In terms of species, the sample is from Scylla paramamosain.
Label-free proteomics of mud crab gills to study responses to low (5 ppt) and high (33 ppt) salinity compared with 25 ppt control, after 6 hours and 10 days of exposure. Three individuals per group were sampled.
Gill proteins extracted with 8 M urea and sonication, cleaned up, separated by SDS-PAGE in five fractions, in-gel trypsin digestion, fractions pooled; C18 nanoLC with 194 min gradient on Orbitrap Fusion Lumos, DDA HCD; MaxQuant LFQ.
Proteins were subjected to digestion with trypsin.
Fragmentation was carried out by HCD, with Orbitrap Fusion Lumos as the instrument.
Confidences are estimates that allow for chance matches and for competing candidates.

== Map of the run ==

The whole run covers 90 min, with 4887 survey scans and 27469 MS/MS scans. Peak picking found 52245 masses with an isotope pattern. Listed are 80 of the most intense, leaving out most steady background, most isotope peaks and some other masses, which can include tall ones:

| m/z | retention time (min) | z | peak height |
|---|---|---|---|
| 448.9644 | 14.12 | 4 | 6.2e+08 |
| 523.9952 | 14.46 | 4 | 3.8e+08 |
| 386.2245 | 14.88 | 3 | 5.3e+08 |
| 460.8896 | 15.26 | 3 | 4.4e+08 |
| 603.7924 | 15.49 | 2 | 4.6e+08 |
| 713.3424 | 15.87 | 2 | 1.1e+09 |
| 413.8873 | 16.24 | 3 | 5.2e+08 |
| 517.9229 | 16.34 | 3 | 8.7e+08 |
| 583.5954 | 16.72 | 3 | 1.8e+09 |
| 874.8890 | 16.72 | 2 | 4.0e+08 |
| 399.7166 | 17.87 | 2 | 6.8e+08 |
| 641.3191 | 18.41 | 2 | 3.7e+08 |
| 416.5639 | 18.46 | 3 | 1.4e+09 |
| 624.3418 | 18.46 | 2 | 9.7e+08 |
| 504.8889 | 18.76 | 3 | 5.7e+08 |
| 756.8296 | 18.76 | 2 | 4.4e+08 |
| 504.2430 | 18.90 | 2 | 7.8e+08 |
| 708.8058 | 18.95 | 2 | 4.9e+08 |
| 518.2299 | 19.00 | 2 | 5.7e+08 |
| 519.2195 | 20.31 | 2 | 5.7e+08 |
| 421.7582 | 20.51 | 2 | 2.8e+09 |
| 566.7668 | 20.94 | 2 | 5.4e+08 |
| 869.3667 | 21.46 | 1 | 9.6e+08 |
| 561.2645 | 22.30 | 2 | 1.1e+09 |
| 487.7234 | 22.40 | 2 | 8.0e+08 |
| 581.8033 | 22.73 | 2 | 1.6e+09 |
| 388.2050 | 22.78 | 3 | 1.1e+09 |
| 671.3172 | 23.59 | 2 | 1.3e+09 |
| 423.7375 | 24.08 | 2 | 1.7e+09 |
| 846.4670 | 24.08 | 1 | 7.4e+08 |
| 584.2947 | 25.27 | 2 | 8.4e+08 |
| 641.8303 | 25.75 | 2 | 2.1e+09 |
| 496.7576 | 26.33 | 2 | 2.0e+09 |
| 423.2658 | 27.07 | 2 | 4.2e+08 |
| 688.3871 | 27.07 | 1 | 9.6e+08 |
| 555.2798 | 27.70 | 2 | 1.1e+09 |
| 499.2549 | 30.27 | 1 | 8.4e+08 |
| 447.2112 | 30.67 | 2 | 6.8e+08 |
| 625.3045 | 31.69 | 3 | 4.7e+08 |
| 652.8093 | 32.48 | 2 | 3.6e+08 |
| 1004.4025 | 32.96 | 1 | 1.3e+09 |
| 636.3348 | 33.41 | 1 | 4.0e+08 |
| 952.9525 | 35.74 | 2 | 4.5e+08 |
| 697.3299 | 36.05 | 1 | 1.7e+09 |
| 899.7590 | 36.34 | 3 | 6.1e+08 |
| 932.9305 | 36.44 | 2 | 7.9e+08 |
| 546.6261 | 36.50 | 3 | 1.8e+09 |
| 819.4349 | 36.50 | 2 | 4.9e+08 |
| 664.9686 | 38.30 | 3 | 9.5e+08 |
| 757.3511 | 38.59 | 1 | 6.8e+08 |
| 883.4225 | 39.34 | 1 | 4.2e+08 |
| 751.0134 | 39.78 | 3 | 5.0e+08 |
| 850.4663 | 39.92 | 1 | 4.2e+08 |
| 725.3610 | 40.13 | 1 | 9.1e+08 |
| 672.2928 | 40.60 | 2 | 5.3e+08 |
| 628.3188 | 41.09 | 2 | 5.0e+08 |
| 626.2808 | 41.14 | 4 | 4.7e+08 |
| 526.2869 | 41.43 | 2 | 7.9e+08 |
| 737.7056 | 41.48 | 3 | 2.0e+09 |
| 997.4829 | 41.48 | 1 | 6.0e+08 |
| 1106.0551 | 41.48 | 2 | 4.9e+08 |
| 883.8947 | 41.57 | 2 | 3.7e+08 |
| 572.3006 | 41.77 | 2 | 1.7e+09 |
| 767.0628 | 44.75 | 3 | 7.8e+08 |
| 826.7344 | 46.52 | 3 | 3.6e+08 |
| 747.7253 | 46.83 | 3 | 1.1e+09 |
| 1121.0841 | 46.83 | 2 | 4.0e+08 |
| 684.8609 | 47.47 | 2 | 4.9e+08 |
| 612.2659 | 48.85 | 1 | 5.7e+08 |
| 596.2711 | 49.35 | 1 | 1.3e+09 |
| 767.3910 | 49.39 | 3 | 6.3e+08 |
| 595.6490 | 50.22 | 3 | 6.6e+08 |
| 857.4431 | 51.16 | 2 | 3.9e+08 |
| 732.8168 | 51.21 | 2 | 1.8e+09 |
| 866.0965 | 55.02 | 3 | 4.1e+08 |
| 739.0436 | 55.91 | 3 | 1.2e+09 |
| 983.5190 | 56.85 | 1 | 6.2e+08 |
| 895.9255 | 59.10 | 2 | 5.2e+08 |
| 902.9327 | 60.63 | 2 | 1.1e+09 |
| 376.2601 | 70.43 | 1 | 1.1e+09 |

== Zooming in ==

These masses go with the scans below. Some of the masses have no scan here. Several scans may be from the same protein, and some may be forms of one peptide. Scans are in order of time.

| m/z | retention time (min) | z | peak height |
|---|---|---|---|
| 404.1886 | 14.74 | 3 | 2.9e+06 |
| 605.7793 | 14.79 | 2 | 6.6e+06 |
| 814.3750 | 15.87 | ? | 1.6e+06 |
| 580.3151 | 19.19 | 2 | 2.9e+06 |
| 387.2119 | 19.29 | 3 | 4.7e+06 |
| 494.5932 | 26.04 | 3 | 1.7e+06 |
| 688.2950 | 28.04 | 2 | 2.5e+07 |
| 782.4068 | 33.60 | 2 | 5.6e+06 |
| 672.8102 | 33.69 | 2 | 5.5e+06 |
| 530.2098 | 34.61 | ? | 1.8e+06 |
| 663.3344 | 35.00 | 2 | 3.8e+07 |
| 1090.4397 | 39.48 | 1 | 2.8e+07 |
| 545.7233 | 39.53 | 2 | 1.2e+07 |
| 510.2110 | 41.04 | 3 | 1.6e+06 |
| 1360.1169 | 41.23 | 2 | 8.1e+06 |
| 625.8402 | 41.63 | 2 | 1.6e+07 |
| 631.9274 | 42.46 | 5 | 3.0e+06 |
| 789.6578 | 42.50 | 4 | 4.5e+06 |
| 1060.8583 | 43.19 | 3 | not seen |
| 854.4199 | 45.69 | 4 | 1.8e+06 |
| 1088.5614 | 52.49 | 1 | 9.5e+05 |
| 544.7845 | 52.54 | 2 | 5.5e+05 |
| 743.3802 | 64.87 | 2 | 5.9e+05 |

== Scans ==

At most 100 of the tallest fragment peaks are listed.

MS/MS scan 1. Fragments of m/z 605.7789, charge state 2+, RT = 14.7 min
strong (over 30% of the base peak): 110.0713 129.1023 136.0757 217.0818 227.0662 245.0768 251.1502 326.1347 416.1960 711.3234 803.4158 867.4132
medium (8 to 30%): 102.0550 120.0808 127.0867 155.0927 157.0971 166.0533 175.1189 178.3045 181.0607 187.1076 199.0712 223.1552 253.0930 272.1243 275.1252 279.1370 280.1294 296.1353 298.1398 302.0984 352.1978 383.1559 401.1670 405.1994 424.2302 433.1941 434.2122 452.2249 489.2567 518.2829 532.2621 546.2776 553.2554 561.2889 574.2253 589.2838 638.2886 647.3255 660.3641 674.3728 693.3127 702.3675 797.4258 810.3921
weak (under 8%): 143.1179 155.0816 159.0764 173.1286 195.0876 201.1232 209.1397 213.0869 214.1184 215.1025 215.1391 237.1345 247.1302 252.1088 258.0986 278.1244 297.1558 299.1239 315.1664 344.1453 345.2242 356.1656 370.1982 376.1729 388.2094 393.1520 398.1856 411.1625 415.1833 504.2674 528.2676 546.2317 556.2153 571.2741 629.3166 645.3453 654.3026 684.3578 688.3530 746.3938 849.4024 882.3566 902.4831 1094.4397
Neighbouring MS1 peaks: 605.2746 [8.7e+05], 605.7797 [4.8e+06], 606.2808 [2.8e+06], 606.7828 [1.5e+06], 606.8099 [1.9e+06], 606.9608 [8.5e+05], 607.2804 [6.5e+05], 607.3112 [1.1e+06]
Explained peaks: 102.0550 [a1], 110.0713 [imm(H)], 166.0533 [y1], 214.1184 [int GVG], 215.1391 [y2-CH4SO], 217.0818 [a2], 227.0662 [b2-H2O], 245.0768 [b2], 272.1243 [int DVG], 278.1244 [int GTH-H2O], 279.1370 [y2], 296.1353 [int GTH], 315.1664 [int GVGT], 326.1347 [b3-H2O], 344.1453 [b3], 352.1978 [y3-CH4SO], 356.1656 [y6²⁺], 376.1729 [int THH], 383.1559 [b4-H2O], 388.2094 [int HHL], 398.1856 [b8²⁺], 401.1670 [b4], 416.1960 [y3], 433.1941 [int GTHH], 434.2122 [y8²⁺], 489.2567 [y4-CH4SO], 553.2554 [y4], 647.3255 [y6-CH4SO], 654.3026 [y5], 693.3127 [y6-H2O], 711.3234 [y6], 746.3938 [y7-CH4SO], 803.4158 [y8-CH4SO], 810.3921 [y7], 849.4024 [y8-H2O], 867.4132 [y8], 902.4831 [y9-CH4SO]
Proposed peptides: {"EDVGVGTHHLM[+15.9949]": "near certain, 99%"}

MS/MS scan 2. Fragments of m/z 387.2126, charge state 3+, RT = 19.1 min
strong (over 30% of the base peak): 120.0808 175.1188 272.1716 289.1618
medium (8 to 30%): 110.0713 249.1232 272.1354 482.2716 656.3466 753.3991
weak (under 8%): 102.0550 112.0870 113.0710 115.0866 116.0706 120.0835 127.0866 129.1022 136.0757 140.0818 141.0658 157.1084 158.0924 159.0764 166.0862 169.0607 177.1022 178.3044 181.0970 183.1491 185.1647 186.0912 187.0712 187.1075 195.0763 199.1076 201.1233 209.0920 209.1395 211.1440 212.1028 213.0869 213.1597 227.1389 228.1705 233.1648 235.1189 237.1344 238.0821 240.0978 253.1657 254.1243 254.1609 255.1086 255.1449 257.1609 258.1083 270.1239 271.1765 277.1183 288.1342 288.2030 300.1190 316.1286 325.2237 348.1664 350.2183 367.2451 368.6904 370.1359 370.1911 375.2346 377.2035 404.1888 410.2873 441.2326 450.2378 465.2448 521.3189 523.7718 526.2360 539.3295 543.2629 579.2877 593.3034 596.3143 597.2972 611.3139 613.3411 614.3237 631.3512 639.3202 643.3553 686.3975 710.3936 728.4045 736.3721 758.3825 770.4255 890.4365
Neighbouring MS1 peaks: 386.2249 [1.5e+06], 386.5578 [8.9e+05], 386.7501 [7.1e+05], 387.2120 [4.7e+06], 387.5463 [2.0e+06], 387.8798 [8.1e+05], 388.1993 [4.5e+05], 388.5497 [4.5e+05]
Explained peaks: 102.0550 [imm(E)], 112.0870 [imm(R-NH3)], 120.0808 [imm(F)], 157.1084 [y1-H2O], 158.0924 [y1-NH3], 175.1188 [y1], 183.1491 [int PL-CO], 211.1440 [int PL], 233.1648 [a2], 249.1232 [int FE-CO], 272.1354 [y2-NH3], 277.1183 [int FE], 289.1618 [y2], 367.2451 [int PLR], 377.2035 [y6-NH3²⁺], 404.1888 [y3], 441.2326 [y7-H2O²⁺], 450.2378 [y7²⁺], 482.2716 [int PLRD], 523.7718 [y8²⁺], 543.2629 [y4-NH3], 596.3143 [int PLRDN], 656.3466 [y5-NH3], 753.3991 [y6-NH3], 770.4255 [y6]
Proposed peptides: {"IFEPLRDNR": "near certain, 99%"}

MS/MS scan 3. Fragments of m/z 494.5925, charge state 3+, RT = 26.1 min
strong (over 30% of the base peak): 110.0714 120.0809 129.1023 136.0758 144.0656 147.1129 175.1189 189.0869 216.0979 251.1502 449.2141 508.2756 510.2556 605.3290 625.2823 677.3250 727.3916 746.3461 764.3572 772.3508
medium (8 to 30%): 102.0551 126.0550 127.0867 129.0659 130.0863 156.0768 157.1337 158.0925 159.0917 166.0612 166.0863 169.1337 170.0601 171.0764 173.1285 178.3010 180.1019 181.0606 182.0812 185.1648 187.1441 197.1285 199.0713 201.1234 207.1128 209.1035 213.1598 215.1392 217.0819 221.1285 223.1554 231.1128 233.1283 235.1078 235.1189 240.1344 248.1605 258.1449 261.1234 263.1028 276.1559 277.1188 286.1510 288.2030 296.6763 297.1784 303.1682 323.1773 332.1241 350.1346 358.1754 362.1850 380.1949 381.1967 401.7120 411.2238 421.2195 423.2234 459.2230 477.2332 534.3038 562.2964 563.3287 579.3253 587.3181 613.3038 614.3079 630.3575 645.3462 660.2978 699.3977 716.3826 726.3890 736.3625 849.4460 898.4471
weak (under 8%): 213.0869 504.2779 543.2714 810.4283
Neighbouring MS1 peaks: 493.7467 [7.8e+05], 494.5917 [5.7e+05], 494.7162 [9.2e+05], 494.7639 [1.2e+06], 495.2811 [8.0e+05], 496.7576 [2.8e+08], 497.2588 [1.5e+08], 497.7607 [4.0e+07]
Explained peaks: 102.0551 [imm(E)], 129.1023 [y1-H2O], 130.0863 [y1-NH3], 136.0758 [imm(Y)], 147.1129 [y1], 248.1605 [y2], 286.1510 [b2], 303.1682 [y5²⁺], 358.1754 [int PPY], 411.2238 [y3], 421.2195 [a3], 449.2141 [b3], 459.2230 [int PPYT], 508.2756 [y4], 534.3038 [a4], 562.2964 [b4], 587.3181 [y5-H2O], 605.3290 [y5], 660.2978 [b5-NH3], 677.3250 [b5], 736.3625 [a6], 746.3461 [b6-H2O], 764.3572 [b6]
Proposed peptides: {"REYIDSLPPYTK": "near certain, 99%"}

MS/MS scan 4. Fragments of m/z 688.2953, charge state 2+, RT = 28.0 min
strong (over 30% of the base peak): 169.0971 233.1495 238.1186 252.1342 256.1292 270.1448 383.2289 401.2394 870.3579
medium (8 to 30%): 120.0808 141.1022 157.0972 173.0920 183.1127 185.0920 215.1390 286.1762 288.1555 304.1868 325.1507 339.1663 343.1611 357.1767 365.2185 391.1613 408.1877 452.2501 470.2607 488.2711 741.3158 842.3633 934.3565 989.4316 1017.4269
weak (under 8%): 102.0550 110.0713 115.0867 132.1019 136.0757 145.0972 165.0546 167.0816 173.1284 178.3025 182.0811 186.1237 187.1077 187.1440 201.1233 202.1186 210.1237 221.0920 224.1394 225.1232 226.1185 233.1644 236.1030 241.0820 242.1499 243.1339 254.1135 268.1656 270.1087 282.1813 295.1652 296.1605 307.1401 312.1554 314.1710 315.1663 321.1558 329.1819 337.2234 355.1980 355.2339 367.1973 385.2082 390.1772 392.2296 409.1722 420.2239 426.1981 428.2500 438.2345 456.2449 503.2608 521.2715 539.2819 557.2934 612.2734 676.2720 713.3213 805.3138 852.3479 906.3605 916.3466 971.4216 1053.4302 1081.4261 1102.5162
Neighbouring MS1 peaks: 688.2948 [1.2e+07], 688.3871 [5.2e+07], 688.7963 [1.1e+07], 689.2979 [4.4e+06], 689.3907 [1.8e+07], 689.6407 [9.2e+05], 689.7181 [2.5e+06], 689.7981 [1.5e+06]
Explained peaks: 102.0550 [a1], 120.0808 [imm(F)], 136.0757 [imm(Y)], 182.0811 [y1], 295.1652 [y2], 612.2734 [b5-CH4SO], 676.2720 [b5], 741.3158 [b6-CH4SO], 805.3138 [b6], 870.3579 [b7-CH4SO], 906.3605 [a7], 916.3466 [b7-H2O], 934.3565 [b7], 1017.4269 [b8-CH4SO], 1053.4302 [a8], 1081.4261 [b8]
Proposed peptides: {"ERM[+15.9949]NEEEFIY": "toss-up, 50%"}

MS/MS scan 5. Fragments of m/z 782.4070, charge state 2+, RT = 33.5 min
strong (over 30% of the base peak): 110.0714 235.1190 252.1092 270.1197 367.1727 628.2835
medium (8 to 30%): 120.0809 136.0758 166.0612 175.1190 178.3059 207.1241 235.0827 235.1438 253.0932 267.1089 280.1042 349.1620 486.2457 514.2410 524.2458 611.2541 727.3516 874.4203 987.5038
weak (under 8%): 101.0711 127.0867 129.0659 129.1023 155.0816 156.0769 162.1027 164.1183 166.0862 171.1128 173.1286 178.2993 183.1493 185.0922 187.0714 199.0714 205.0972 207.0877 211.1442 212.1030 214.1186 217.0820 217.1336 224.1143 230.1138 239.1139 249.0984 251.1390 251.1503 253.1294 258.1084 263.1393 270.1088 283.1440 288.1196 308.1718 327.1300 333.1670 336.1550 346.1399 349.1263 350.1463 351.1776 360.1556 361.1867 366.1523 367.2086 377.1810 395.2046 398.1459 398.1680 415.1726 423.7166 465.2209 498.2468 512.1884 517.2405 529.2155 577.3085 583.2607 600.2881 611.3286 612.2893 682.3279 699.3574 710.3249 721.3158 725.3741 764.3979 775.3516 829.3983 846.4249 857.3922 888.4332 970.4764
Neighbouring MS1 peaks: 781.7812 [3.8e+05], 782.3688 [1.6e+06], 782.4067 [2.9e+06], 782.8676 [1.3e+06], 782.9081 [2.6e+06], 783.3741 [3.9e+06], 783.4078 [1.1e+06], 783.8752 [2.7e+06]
Explained peaks: 110.0714 [imm(H)], 120.0809 [imm(F)], 136.0758 [imm(Y)], 235.1438 [a2], 252.1092 [y2-H2O], 253.0932 [y2-NH3], 263.1393 [b2], 270.1197 [y2], 349.1620 [y3-H2O], 350.1463 [y3-NH3], 351.1776 [int HNV], 360.1556 [b3-NH3], 361.1867 [int NVF], 366.1523 [int NHN], 367.1727 [y3], 377.1810 [b3], 415.1726 [int YNH], 465.2209 [int NHNV], 486.2457 [a4], 498.2468 [int HNVF], 514.2410 [b4], 529.2155 [int YNHN], 577.3085 [y5], 600.2881 [a5], 611.2541 [b5-NH3], 628.2835 [b5], 699.3574 [a6], 710.3249 [b6-NH3], 727.3516 [b6], 846.4249 [a7], 857.3922 [b7-NH3], 874.4203 [b7], 970.4764 [b8-NH3], 987.5038 [b8]
Proposed peptides: {"VYNHNVFIPIPHN": "near certain, 99%"}

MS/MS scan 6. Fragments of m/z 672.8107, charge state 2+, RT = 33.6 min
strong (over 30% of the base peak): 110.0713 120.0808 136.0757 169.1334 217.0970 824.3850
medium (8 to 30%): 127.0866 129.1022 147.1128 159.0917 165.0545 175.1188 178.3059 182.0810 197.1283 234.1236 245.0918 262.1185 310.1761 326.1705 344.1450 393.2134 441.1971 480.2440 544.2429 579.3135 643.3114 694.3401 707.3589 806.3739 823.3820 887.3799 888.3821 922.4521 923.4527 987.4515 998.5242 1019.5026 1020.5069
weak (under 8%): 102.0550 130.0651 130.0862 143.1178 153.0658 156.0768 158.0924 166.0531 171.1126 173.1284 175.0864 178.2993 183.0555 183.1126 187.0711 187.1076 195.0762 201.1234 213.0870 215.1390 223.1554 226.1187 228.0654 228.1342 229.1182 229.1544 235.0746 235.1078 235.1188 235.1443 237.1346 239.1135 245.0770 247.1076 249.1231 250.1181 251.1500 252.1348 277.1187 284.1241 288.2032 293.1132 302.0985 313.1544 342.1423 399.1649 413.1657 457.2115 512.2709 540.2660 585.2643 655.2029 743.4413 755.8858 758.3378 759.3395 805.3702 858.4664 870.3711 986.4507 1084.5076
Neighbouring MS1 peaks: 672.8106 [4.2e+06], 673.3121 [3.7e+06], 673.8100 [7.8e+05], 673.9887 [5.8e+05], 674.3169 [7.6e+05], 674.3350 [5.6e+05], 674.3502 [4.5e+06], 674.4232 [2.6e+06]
Explained peaks: 102.0550 [imm(E)], 120.0808 [imm(F)], 129.1022 [y1-H2O], 130.0862 [y1-NH3], 136.0757 [imm(Y)], 147.1128 [y1], 234.1236 [a2], 245.0918 [b2-NH3], 262.1185 [b2], 310.1761 [y2], 313.1544 [y5-H2O²⁺], 326.1705 [int PVE], 342.1423 [b3-NH3], 344.1450 [int VED], 393.2134 [y3-CH4SO], 441.1971 [int PVED], 457.2115 [y3], 480.2440 [y4-CH4SO], 540.2660 [int PVEDV], 544.2429 [y4], 579.3135 [y5-CH4SO], 643.3114 [y5], 694.3401 [y6-CH4SO], 758.3378 [y6], 823.3820 [y7-CH4SO], 887.3799 [y7], 922.4521 [y8-CH4SO], 986.4507 [y8], 1019.5026 [y9-CH4SO]
Proposed peptides: {"FNPVEDVSM[+15.9949]YK": "near certain, 99%"}

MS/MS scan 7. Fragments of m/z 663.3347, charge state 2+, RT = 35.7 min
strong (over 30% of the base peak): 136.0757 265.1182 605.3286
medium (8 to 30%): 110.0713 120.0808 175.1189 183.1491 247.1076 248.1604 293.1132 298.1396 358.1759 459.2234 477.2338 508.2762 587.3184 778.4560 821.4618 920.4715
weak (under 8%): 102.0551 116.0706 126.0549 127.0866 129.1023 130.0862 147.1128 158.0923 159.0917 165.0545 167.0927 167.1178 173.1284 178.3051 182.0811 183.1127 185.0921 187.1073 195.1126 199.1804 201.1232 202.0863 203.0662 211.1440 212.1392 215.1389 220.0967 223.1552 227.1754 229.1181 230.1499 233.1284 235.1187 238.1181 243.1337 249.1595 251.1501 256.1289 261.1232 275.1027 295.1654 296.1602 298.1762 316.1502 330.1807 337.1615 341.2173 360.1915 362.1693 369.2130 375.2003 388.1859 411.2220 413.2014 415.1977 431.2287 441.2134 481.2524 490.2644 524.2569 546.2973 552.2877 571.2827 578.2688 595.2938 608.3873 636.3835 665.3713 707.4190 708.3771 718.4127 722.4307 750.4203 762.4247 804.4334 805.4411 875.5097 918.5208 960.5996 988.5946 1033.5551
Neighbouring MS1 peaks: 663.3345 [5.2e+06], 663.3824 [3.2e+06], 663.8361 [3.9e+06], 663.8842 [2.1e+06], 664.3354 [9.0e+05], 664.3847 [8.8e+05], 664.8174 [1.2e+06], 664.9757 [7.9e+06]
Against scan 3, the neutral mass is about 156.10 Da lighter. The peaks in common include that scan's y1, y2, y3, y4 and y5. Shifted by that mass: that scan's b3 to 293.1132 (b2 here).
Explained peaks: 102.0551 [a1], 129.1023 [y1-H2O], 130.0862 [y1-NH3], 136.0757 [imm(Y)], 147.1128 [y1], 167.1178 [int PP-CO], 173.1284 [int SL-CO], 183.1127 [int SL-H2O], 183.1491 [int LP-CO], 195.1126 [int PP], 201.1232 [int SL], 203.0662 [int DS], 211.1440 [int LP], 229.1181 [int ID], 230.1499 [y2-H2O], 233.1284 [int PY-CO], 248.1604 [y2], 261.1232 [int PY], 265.1182 [a2], 275.1027 [b2-H2O], 293.1132 [b2], 298.1396 [int IDS-H2O], 298.1762 [int SLP], 316.1502 [int IDS], 358.1759 [int PPY], 362.1693 [int PYT], 388.1859 [b3-H2O], 411.2220 [y3], 413.2014 [int DSLP], 459.2234 [int PPYT], 490.2644 [y4-H2O], 508.2762 [y4], 587.3184 [y5-H2O], 605.3286 [y5], 718.4127 [y6], 805.4411 [y7], 920.4715 [y8], 1033.5551 [y9]
Proposed peptides: {"EYIDSLPPYTK": "near certain, 99%"}

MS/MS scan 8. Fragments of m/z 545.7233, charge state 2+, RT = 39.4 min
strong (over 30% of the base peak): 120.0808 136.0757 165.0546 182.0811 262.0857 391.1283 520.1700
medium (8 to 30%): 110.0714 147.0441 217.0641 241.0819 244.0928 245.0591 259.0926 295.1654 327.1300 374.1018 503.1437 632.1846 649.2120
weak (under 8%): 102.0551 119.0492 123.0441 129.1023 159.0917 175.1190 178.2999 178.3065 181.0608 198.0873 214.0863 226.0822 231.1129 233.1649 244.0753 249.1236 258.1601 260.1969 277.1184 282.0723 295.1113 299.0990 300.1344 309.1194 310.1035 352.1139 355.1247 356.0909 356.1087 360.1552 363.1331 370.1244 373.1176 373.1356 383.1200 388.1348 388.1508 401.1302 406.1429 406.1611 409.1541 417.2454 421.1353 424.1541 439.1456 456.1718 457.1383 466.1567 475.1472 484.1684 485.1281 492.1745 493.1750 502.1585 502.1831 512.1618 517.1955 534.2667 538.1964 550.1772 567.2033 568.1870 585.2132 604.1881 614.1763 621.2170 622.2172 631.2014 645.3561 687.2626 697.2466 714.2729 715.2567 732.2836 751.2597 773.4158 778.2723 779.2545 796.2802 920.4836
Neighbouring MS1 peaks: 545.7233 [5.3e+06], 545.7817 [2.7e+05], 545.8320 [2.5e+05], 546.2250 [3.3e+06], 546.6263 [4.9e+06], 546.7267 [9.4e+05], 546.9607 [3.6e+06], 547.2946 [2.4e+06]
Explained peaks: 102.0551 [imm(E)], 120.0808 [imm(F)], 136.0757 [imm(Y)], 182.0811 [y1], 198.0873 [b2-CH4SO], 226.0822 [int NE-H2O], 241.0819 [int EE-H2O], 244.0753 [b2-H2O], 244.0928 [int NE], 245.0591 [b2-NH3], 249.1236 [int EF-CO], 259.0926 [int EE], 262.0857 [b2], 277.1184 [int EF], 295.1654 [y2], 327.1300 [b3-CH4SO], 355.1247 [int NEE-H2O], 363.1331 [a3], 370.1244 [int EEE-H2O], 373.1176 [b3-H2O], 373.1356 [int NEE], 374.1018 [b3-NH3], 388.1348 [int EEE], 388.1508 [int EEF-H2O], 391.1283 [b3], 406.1611 [int EEF], 456.1718 [b4-CH4SO], 492.1745 [a4], 502.1585 [b4-H2O], 503.1437 [b4-NH3], 520.1700 [b4], 585.2132 [b5-CH4SO], 621.2170 [a5], 631.2014 [b5-H2O], 632.1846 [b5-NH3], 649.2120 [b5], 732.2836 [b6-CH4SO], 778.2723 [b6-H2O], 779.2545 [b6-NH3], 796.2802 [b6]
Proposed peptides: {"M[+15.9949]NEEEFIY": "near certain, 99%"}

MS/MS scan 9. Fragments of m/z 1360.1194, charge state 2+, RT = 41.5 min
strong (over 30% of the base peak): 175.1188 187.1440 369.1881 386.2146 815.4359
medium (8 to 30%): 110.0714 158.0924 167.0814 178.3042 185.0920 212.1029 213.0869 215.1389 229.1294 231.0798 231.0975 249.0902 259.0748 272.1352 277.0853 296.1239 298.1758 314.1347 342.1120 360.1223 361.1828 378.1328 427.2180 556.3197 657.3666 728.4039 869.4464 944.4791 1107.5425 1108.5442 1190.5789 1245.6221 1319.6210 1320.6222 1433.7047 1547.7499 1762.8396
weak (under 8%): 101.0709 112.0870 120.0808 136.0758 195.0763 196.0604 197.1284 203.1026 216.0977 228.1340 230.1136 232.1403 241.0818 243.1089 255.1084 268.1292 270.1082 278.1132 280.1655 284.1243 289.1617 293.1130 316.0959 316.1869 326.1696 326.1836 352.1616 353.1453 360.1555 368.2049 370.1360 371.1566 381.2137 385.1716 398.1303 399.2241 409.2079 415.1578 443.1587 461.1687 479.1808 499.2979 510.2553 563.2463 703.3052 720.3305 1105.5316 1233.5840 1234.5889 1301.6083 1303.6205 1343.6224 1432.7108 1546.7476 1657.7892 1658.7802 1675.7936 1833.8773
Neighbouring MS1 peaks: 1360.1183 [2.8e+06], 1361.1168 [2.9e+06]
Explained peaks: 101.0709 [imm(Q)], 112.0870 [imm(R-NH3)], 136.0758 [imm(Y)], 158.0924 [y1-NH3], 175.1188 [y1], 187.1440 [a2], 197.1284 [b2-H2O], 203.1026 [int TE-CO], 212.1029 [int PN], 213.0869 [int TE-H2O], 215.1389 [b2], 230.1136 [int TQ], 231.0798 [int M[+15.9949]T-H2O], 231.0975 [int TE], 249.0902 [int M[+15.9949]T], 259.0748 [int EM[+15.9949]-H2O], 272.1352 [y2-NH3], 277.0853 [int EM[+15.9949]], 289.1617 [y2], 293.1130 [int YE], 298.1758 [b3-H2O], 316.1869 [b3], 360.1223 [int TEM[+15.9949]-H2O], 368.2049 [y3-H2O], 369.1881 [y3-NH3], 378.1328 [int TEM[+15.9949]], 386.2146 [y3], 427.2180 [b4-H2O], 479.1808 [int TEM[+15.9949]T], 499.2979 [y4], 556.3197 [y5], 657.3666 [y6], 728.4039 [y7], 815.4359 [y8], 944.4791 [y9], 1107.5425 [y10], 1108.5442 [y10 iso1]
Proposed peptides: {"TLTEM[+15.9949]TEATQN[+0.9840]LEMYESATGIPNR via the M+2 peak": "likely, 70%", "TLTEM[+15.9949]TEATQ[+0.9840]NLEMYESATGIPNR via the M+2 peak": "long shot, 15%"}

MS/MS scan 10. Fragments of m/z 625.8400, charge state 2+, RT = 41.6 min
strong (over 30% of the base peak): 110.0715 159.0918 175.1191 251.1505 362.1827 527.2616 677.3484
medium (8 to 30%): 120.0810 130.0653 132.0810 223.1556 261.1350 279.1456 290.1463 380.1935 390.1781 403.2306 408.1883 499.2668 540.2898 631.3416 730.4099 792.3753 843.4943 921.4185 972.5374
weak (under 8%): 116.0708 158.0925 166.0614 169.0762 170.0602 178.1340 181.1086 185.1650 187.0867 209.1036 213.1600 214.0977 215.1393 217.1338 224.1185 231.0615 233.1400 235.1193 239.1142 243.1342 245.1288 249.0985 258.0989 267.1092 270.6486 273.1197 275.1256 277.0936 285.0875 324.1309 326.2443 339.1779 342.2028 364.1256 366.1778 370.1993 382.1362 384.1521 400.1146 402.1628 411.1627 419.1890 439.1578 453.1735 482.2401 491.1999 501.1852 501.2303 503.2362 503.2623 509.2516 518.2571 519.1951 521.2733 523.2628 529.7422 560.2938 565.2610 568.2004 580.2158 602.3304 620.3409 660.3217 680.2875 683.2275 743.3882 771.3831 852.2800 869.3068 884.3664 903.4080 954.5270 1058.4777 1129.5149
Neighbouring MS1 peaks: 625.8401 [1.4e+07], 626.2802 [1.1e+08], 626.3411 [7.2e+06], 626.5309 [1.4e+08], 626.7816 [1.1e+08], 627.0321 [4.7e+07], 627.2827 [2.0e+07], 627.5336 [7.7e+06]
Explained peaks: 110.0715 [imm(H)], 158.0925 [y1-NH3], 175.1191 [y1], 185.1650 [int IV-CO], 213.1600 [int IV], 215.1393 [int EI-CO], 239.1142 [int HE-CO], 243.1342 [int EI], 249.0985 [int HE-H2O], 251.1505 [a2], 261.1350 [b2-H2O], 267.1092 [int HE], 273.1197 [y2-NH3], 279.1456 [b2], 290.1463 [y2], 326.2443 [int IVL], 342.2028 [int EIV], 380.1935 [a3], 390.1781 [b3-H2O], 402.1628 [y3-NH3], 408.1883 [b3], 419.1890 [y3], 501.2303 [y4-NH3], 503.2623 [b4-H2O], 518.2571 [y4], 521.2733 [b4], 602.3304 [b5-H2O], 620.3409 [b5], 631.3416 [y5], 730.4099 [y6], 843.4943 [y7], 954.5270 [y8-H2O], 972.5374 [y8]
Proposed peptides: {"[+27.9949]-IHEIVLVEDR": "very likely, 85%"}

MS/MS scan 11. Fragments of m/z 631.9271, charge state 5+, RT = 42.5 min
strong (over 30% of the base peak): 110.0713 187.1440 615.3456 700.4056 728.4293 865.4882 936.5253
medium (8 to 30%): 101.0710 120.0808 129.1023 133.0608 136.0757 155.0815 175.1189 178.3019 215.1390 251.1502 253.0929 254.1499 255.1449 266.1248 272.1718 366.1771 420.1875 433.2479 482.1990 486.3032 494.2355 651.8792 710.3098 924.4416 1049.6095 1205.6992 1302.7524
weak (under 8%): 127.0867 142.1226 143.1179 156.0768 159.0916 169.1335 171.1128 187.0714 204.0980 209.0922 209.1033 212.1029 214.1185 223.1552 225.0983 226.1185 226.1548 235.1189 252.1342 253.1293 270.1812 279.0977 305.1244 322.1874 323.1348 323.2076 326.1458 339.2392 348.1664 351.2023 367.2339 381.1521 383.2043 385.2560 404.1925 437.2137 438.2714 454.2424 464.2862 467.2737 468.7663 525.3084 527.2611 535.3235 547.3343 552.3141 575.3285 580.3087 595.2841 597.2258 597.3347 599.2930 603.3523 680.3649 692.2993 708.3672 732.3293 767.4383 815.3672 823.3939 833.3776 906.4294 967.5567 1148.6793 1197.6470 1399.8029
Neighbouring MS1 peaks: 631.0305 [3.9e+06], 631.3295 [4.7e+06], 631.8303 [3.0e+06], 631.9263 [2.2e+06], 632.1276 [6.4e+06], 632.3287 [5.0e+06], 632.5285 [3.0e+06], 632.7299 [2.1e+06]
Explained peaks: 101.0710 [imm(Q)], 110.0713 [imm(H)], 127.0867 [int PG-CO], 136.0757 [imm(Y)], 155.0815 [int PG], 175.1189 [y1], 187.1440 [a2], 209.1033 [int AH], 212.1029 [int PN], 215.1390 [b2], 223.1552 [int HL-CO], 225.0983 [int DH-CO], 251.1502 [int HL], 252.1342 [int PPG], 253.0929 [int DH], 254.1499 [int PGV], 255.1449 [y2-NH3], 266.1248 [int HQ], 270.1812 [int GVL], 272.1718 [y2], 279.0977 [int YD], 322.1874 [int LAH], 326.1458 [int PNN], 351.2023 [int PPGV], 366.1771 [int LDH], 367.2339 [int PGVL], 381.1521 [int DHQ], 385.2560 [y3], 433.2479 [y7²⁺], 438.2714 [int PGVLA], 454.2424 [int PNNK], 464.2862 [int PPGVL], 467.2737 [y13³⁺], 468.7663 [y8²⁺], 482.1990 [int DHQT], 486.3032 [y4], 494.2355 [int LDHQ], 525.3084 [y9²⁺], 535.3235 [int PPGVLA], 552.3141 [a5], 575.3285 [int PGVLAH], 580.3087 [b5], 597.3347 [y5-H2O], 603.3523 [y11²⁺], 615.3456 [y5], 651.8792 [y12²⁺], 700.4056 [y13²⁺], 708.3672 [b6], 728.4293 [y6], 732.3293 [int PNNKYD], 865.4882 [y7], 906.4294 [b8-H2O], 924.4416 [b8], 936.5253 [y8], 1049.6095 [y9], 1148.6793 [y10], 1205.6992 [y11], 1302.7524 [y12], 1399.8029 [y13]
Proposed peptides: {"TILDHQTDPNNKYDTPPGVLAHLETLPR": "near certain, 99%"}

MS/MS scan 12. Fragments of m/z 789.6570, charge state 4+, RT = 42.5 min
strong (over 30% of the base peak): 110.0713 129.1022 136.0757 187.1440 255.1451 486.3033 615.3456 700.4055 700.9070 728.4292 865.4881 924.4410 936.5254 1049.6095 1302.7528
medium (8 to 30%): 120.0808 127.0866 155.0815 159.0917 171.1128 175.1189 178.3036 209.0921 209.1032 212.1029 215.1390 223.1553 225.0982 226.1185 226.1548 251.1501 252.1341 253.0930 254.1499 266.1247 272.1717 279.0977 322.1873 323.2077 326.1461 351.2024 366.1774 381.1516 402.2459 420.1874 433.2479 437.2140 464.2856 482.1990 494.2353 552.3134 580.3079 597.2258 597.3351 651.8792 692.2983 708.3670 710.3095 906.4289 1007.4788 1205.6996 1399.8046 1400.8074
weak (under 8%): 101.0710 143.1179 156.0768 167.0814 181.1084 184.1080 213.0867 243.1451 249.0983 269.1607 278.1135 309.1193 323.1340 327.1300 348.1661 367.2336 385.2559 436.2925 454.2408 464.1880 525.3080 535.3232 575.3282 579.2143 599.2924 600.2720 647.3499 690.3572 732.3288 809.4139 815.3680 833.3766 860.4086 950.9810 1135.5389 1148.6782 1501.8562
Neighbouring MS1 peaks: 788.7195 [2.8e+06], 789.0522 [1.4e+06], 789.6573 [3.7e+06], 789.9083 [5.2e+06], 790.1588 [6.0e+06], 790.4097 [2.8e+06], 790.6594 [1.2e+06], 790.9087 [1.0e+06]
The same neutral mass as scan 11, in a different charge state and at about the same time. The peaks in common include scan 11's y9, y9²⁺, y10, y11, y12, y12²⁺, y13 and y13²⁺.
Explained peaks: 101.0710 [imm(Q)], 110.0713 [imm(H)], 127.0866 [int PG-CO], 136.0757 [imm(Y)], 155.0815 [int PG], 175.1189 [y1], 181.1084 [int AH-CO], 184.1080 [int PN-CO], 187.1440 [a2], 209.1032 [int AH], 212.1029 [int PN], 213.0867 [int DP], 215.1390 [b2], 223.1553 [int HL-CO], 225.0982 [int DH-CO], 243.1451 [int NK], 251.1501 [int HL], 252.1341 [int PPG], 253.0930 [int DH], 254.1499 [int PGV], 255.1451 [y2-NH3], 266.1247 [int HQ], 272.1717 [y2], 279.0977 [int YD], 322.1873 [int LAH], 326.1461 [int PNN], 327.1300 [int DPN], 351.2024 [int PPGV], 366.1774 [int LDH], 367.2336 [int PGVL], 381.1516 [int DHQ], 385.2559 [y3], 433.2479 [y7²⁺], 454.2408 [int PNNK], 464.2856 [int PPGVL], 482.1990 [int DHQT], 486.3033 [y4], 494.2353 [int LDHQ], 525.3080 [y9²⁺], 535.3232 [int PPGVLA], 552.3134 [a5], 575.3282 [int PGVLAH], 580.3079 [b5], 597.3351 [y5-H2O], 615.3456 [y5], 651.8792 [y12²⁺], 690.3572 [b6-H2O], 700.4055 [y13²⁺], 700.9070 [y13²⁺ iso1], 708.3670 [b6], 728.4292 [y6], 732.3288 [int PNNKYD], 809.4139 [b7], 865.4881 [y7], 906.4289 [b8-H2O], 924.4410 [b8], 936.5254 [y8], 1049.6095 [y9], 1135.5389 [b10], 1148.6782 [y10], 1205.6996 [y11], 1302.7528 [y12], 1399.8046 [y13], 1400.8074 [y13 iso1]
Proposed peptides: {"TILDHQTDPNNKYDTPPGVLAHLETLPR": "near certain, 99%"}

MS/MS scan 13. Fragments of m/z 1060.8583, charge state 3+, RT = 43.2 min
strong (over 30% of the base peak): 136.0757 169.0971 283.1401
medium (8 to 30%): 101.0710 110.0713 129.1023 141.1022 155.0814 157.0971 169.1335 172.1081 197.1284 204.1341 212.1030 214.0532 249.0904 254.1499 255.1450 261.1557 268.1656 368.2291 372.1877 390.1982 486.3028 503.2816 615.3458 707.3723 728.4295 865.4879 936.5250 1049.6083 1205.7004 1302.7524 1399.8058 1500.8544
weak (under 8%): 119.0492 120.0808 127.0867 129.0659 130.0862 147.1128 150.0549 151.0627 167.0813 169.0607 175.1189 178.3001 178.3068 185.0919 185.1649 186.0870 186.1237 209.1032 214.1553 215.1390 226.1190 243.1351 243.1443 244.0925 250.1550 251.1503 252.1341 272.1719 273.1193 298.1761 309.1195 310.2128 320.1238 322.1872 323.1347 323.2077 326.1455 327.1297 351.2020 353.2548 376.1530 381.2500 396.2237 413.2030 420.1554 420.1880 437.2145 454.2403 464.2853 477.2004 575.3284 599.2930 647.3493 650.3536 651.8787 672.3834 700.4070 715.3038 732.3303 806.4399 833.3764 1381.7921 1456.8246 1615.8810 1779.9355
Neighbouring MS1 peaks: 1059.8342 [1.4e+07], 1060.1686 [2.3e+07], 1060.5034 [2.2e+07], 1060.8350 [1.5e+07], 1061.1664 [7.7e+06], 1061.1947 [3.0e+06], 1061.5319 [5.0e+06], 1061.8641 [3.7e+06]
Explained peaks: 101.0710 [imm(Q)], 110.0713 [imm(H)], 136.0757 [imm(Y)], 175.1189 [y1], 185.0919 [b2-CH4SO], 249.0904 [b2], 252.1341 [int PPG], 254.1499 [int PGV], 255.1450 [y2-NH3], 272.1719 [y2], 298.1761 [b3-CH4SO], 322.1872 [int LAH], 326.1455 [int PNN], 327.1297 [int DPN], 351.2020 [int PPGV], 368.2291 [y3-NH3], 376.1530 [int M[+15.9949]LD], 413.2030 [b4-CH4SO], 454.2403 [int PNNK], 464.2853 [int PPGVL], 477.2004 [b4], 486.3028 [y4], 575.3284 [int PGVLAH], 615.3458 [y5], 651.8787 [y12²⁺], 700.4070 [y13²⁺], 715.3038 [b6-H2O], 728.4295 [y6], 732.3303 [int PNNKYD], 865.4879 [y7], 936.5250 [y8], 1049.6083 [y9], 1205.7004 [y11], 1302.7524 [y12], 1381.7921 [y13-H2O], 1399.8058 [y13], 1500.8544 [y14], 1615.8810 [y15]
Proposed peptides: {"TM[+15.9949]LDQQTDPNNKYDTPPGVLAHLETLPR": "near certain, 99%"}

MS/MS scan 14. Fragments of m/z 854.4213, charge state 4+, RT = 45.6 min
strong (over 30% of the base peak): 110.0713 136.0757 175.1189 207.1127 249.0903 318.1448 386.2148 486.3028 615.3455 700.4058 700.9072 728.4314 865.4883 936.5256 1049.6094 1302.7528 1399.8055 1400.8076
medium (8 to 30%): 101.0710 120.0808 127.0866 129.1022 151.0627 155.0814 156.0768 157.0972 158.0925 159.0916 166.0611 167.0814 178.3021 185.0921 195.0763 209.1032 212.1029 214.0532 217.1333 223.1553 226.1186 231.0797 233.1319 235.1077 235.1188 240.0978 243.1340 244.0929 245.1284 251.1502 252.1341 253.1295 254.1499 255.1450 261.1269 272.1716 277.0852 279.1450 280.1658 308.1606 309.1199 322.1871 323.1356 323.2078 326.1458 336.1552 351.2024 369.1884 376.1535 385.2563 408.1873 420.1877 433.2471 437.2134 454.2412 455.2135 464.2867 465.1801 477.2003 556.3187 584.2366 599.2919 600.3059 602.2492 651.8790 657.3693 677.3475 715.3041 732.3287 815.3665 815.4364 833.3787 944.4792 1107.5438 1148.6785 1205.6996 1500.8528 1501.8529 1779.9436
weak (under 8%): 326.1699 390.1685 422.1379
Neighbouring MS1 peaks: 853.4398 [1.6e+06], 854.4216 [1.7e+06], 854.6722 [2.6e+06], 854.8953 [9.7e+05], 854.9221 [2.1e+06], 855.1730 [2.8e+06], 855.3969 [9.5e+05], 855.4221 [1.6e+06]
Compared with scan 13, the neutral mass is about 234.10 Da heavier. The peaks in common include that scan's y8, y9, y11, y12, y12²⁺, y13, y13²⁺ and y14.
Explained peaks: 101.0710 [imm(Q)], 110.0713 [imm(H)], 127.0866 [int PG-CO], 129.1022 [int GV-CO], 136.0757 [imm(Y)], 155.0814 [int PG], 157.0972 [int GV], 158.0925 [y1-NH3], 175.1189 [y1], 207.1127 [a2], 209.1032 [int AH], 212.1029 [int PN], 223.1553 [int HL-CO], 231.0797 [int TM[+15.9949]-H2O], 233.1319 [int M[+15.9949]L-CO], 235.1077 [b2], 243.1340 [int LE], 244.0929 [int DQ], 249.0903 [int TM[+15.9949]], 251.1502 [int HL], 252.1341 [int PPG], 254.1499 [int PGV], 255.1450 [y2-NH3], 261.1269 [int M[+15.9949]L], 272.1716 [y2], 308.1606 [a3], 318.1448 [b3-H2O], 322.1871 [int LAH], 326.1458 [int PNN], 336.1552 [b3], 351.2024 [int PPGV], 376.1535 [int M[+15.9949]LD], 385.2563 [y3], 433.2471 [y7²⁺], 454.2412 [int PNNK], 464.2867 [int PPGVL], 465.1801 [b4-H2O], 477.2003 [int TM[+15.9949]LD], 486.3028 [y4], 615.3455 [y5], 651.8790 [y12²⁺], 700.4058 [y13²⁺], 700.9072 [y13²⁺ iso1], 728.4314 [y6], 732.3287 [int PNNKYD], 865.4883 [y7], 936.5256 [y8], 1049.6094 [y9], 1148.6785 [y10], 1205.6996 [y11], 1302.7528 [y12], 1399.8055 [y13], 1400.8076 [y13 iso1], 1500.8528 [y14], 1501.8529 [y14 iso1]
Proposed peptides: {"AYTM[+15.9949]LDQQTDPNNKYDTPPGVLAHLETLPR": "very likely, 95%"}

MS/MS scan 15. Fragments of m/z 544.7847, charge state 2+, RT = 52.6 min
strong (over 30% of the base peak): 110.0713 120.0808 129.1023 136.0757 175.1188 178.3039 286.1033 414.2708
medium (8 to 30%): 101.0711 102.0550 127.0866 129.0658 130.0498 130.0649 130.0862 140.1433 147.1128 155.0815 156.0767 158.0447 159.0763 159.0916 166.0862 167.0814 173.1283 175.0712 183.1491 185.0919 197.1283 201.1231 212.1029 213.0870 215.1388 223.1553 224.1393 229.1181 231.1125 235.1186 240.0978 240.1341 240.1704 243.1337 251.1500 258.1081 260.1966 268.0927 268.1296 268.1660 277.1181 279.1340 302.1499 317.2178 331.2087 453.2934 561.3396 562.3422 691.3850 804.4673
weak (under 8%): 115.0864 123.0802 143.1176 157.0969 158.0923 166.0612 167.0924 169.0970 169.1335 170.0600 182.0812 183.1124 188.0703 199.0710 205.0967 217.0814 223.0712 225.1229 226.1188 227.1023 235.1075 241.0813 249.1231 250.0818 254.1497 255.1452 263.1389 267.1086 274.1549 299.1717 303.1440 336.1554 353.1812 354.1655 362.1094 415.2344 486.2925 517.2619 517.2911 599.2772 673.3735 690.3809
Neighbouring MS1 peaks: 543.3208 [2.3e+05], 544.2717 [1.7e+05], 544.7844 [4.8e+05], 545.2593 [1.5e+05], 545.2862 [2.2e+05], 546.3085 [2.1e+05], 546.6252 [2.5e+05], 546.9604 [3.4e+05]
Explained peaks: 101.0711 [imm(Q)], 102.0550 [imm(E)], 120.0808 [imm(F)], 129.1023 [y1-H2O], 130.0498 [a1], 130.0862 [y1-NH3], 147.1128 [y1], 158.0447 [b1], 258.1081 [a2], 260.1966 [y2], 268.0927 [b2-H2O], 268.1660 [int PGI], 286.1033 [b2], 302.1499 [int FPG], 317.2178 [y3], 414.2708 [y4], 415.2344 [int FPGI], 561.3396 [y5], 690.3809 [y6]
Proposed peptides: {"[+27.9949]-EQLEFPGIK": "very likely, 90%"}

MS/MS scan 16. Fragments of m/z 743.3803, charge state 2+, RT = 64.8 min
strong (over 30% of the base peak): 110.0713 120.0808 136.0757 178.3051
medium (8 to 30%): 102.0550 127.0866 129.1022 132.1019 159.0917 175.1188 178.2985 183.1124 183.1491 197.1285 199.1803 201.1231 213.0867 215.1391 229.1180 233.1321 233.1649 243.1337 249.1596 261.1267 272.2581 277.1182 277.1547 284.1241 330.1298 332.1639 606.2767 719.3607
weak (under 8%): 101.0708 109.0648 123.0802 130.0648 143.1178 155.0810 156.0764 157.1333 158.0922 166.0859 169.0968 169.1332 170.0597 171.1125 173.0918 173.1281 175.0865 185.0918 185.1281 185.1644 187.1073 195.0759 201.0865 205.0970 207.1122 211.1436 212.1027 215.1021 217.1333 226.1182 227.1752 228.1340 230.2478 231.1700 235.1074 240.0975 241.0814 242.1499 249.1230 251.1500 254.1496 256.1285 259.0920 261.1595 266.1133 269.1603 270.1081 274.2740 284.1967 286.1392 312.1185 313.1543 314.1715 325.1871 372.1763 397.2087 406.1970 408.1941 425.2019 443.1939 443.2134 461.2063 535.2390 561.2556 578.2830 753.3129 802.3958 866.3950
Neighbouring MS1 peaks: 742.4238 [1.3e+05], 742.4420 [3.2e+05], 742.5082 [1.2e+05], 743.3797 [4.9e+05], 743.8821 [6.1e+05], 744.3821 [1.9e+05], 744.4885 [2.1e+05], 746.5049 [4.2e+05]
Explained peaks: 102.0550 [imm(E)], 120.0808 [imm(F)], 132.1019 [y1], 136.0757 [imm(Y)], 231.1700 [y2], 249.1596 [a2], 277.1547 [b2], 312.1185 [int EEA-H2O], 314.1715 [int EAI], 330.1298 [int EEA], 332.1639 [int AIM[+15.9949]], 372.1763 [int LEE], 406.1970 [b3], 408.1941 [int M[+15.9949]LF], 443.2134 [int LEEA], 461.2063 [int EAIM[+15.9949]], 535.2390 [b4], 578.2830 [a5], 606.2767 [b5], 719.3607 [b6], 802.3958 [b7-CH4SO], 866.3950 [b7]
Proposed peptides: {"YLEEAIM[+15.9949]LFEVL": "very likely, 85%"}

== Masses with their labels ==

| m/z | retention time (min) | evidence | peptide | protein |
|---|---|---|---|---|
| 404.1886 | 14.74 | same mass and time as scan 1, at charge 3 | EDVGVGTHHLM[+15.9949] | a variant or close relative of Cryptocyanin (A0AAW0UDB6) |
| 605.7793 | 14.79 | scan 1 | EDVGVGTHHLM[+15.9949] | a variant or close relative of Cryptocyanin (A0AAW0UDB6) |
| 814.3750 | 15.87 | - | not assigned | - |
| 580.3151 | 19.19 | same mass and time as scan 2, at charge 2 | IFEPLRDNR | a variant or close relative of Cryptocyanin (A0AAW0UDB6) |
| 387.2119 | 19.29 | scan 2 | IFEPLRDNR | a variant or close relative of Cryptocyanin (A0AAW0UDB6) |
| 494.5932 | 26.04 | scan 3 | REYIDSLPPYTK | a variant or close relative of Cryptocyanin (A0AAW0UDB6) |
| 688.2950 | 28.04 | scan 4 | ERM[+15.9949]NEEEFIY (only a guess) | a variant or close relative of Cryptocyanin (A0AAW0UDB6), if the peptide is right |
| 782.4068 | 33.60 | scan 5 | VYNHNVFIPIPHN | a variant or close relative of Cryptocyanin (A0AAW0UDB6) |
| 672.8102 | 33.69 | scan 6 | FNPVEDVSM[+15.9949]YK | a variant or close relative of Cryptocyanin (A0AAW0UDB6) |
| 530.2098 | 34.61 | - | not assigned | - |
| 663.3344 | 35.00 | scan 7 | EYIDSLPPYTK | a variant or close relative of Cryptocyanin (A0AAW0UDB6) |
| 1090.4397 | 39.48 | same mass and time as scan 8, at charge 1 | M[+15.9949]NEEEFIY | a variant or close relative of Cryptocyanin (A0AAW0UDB6) |
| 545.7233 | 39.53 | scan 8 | M[+15.9949]NEEEFIY | a variant or close relative of Cryptocyanin (A0AAW0UDB6) |
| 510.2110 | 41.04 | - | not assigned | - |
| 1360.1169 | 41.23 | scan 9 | TLTEM[+15.9949]TEATQN[+0.9840]LEMYESATGIPNR via the M+2 peak (uncertain) | a variant or close relative of Cryptocyanin (A0AAW0UDB6) |
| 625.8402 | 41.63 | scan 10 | [+27.9949]-IHEIVLVEDR | a variant or close relative of Cryptocyanin (A0AAW0UDB6) |
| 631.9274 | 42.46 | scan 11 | TILDHQTDPNNKYDTPPGVLAHLETLPR | a variant or close relative of Cryptocyanin (A0AAW0UDB6) |
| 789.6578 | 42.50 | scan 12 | TILDHQTDPNNKYDTPPGVLAHLETLPR | a variant or close relative of Cryptocyanin (A0AAW0UDB6) |
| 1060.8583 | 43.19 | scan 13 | TM[+15.9949]LDQQTDPNNKYDTPPGVLAHLETLPR | a variant or close relative of Cryptocyanin (A0AAW0UDB6) |
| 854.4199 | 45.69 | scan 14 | AYTM[+15.9949]LDQQTDPNNKYDTPPGVLAHLETLPR | a variant or close relative of Cryptocyanin (A0AAW0UDB6) |
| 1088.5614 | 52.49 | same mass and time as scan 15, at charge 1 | [+27.9949]-EQLEFPGIK | a variant or close relative of Cryptocyanin (A0AAW0UDB6) |
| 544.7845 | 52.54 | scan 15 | [+27.9949]-EQLEFPGIK | a variant or close relative of Cryptocyanin (A0AAW0UDB6) |
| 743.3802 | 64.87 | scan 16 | YLEEAIM[+15.9949]LFEVL | a variant or close relative of Cryptocyanin (A0AAW0UDB6) |

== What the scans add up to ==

- Scans 1, 2, 3, 5, 6, 7, 8, 9, 10, 11, 12, 13, 14, 15 and 16: 14 peptides of Cryptocyanin (O3P69_003805, A0AAW0UDB6) or of its close relatives. Scan 4 may belong here too.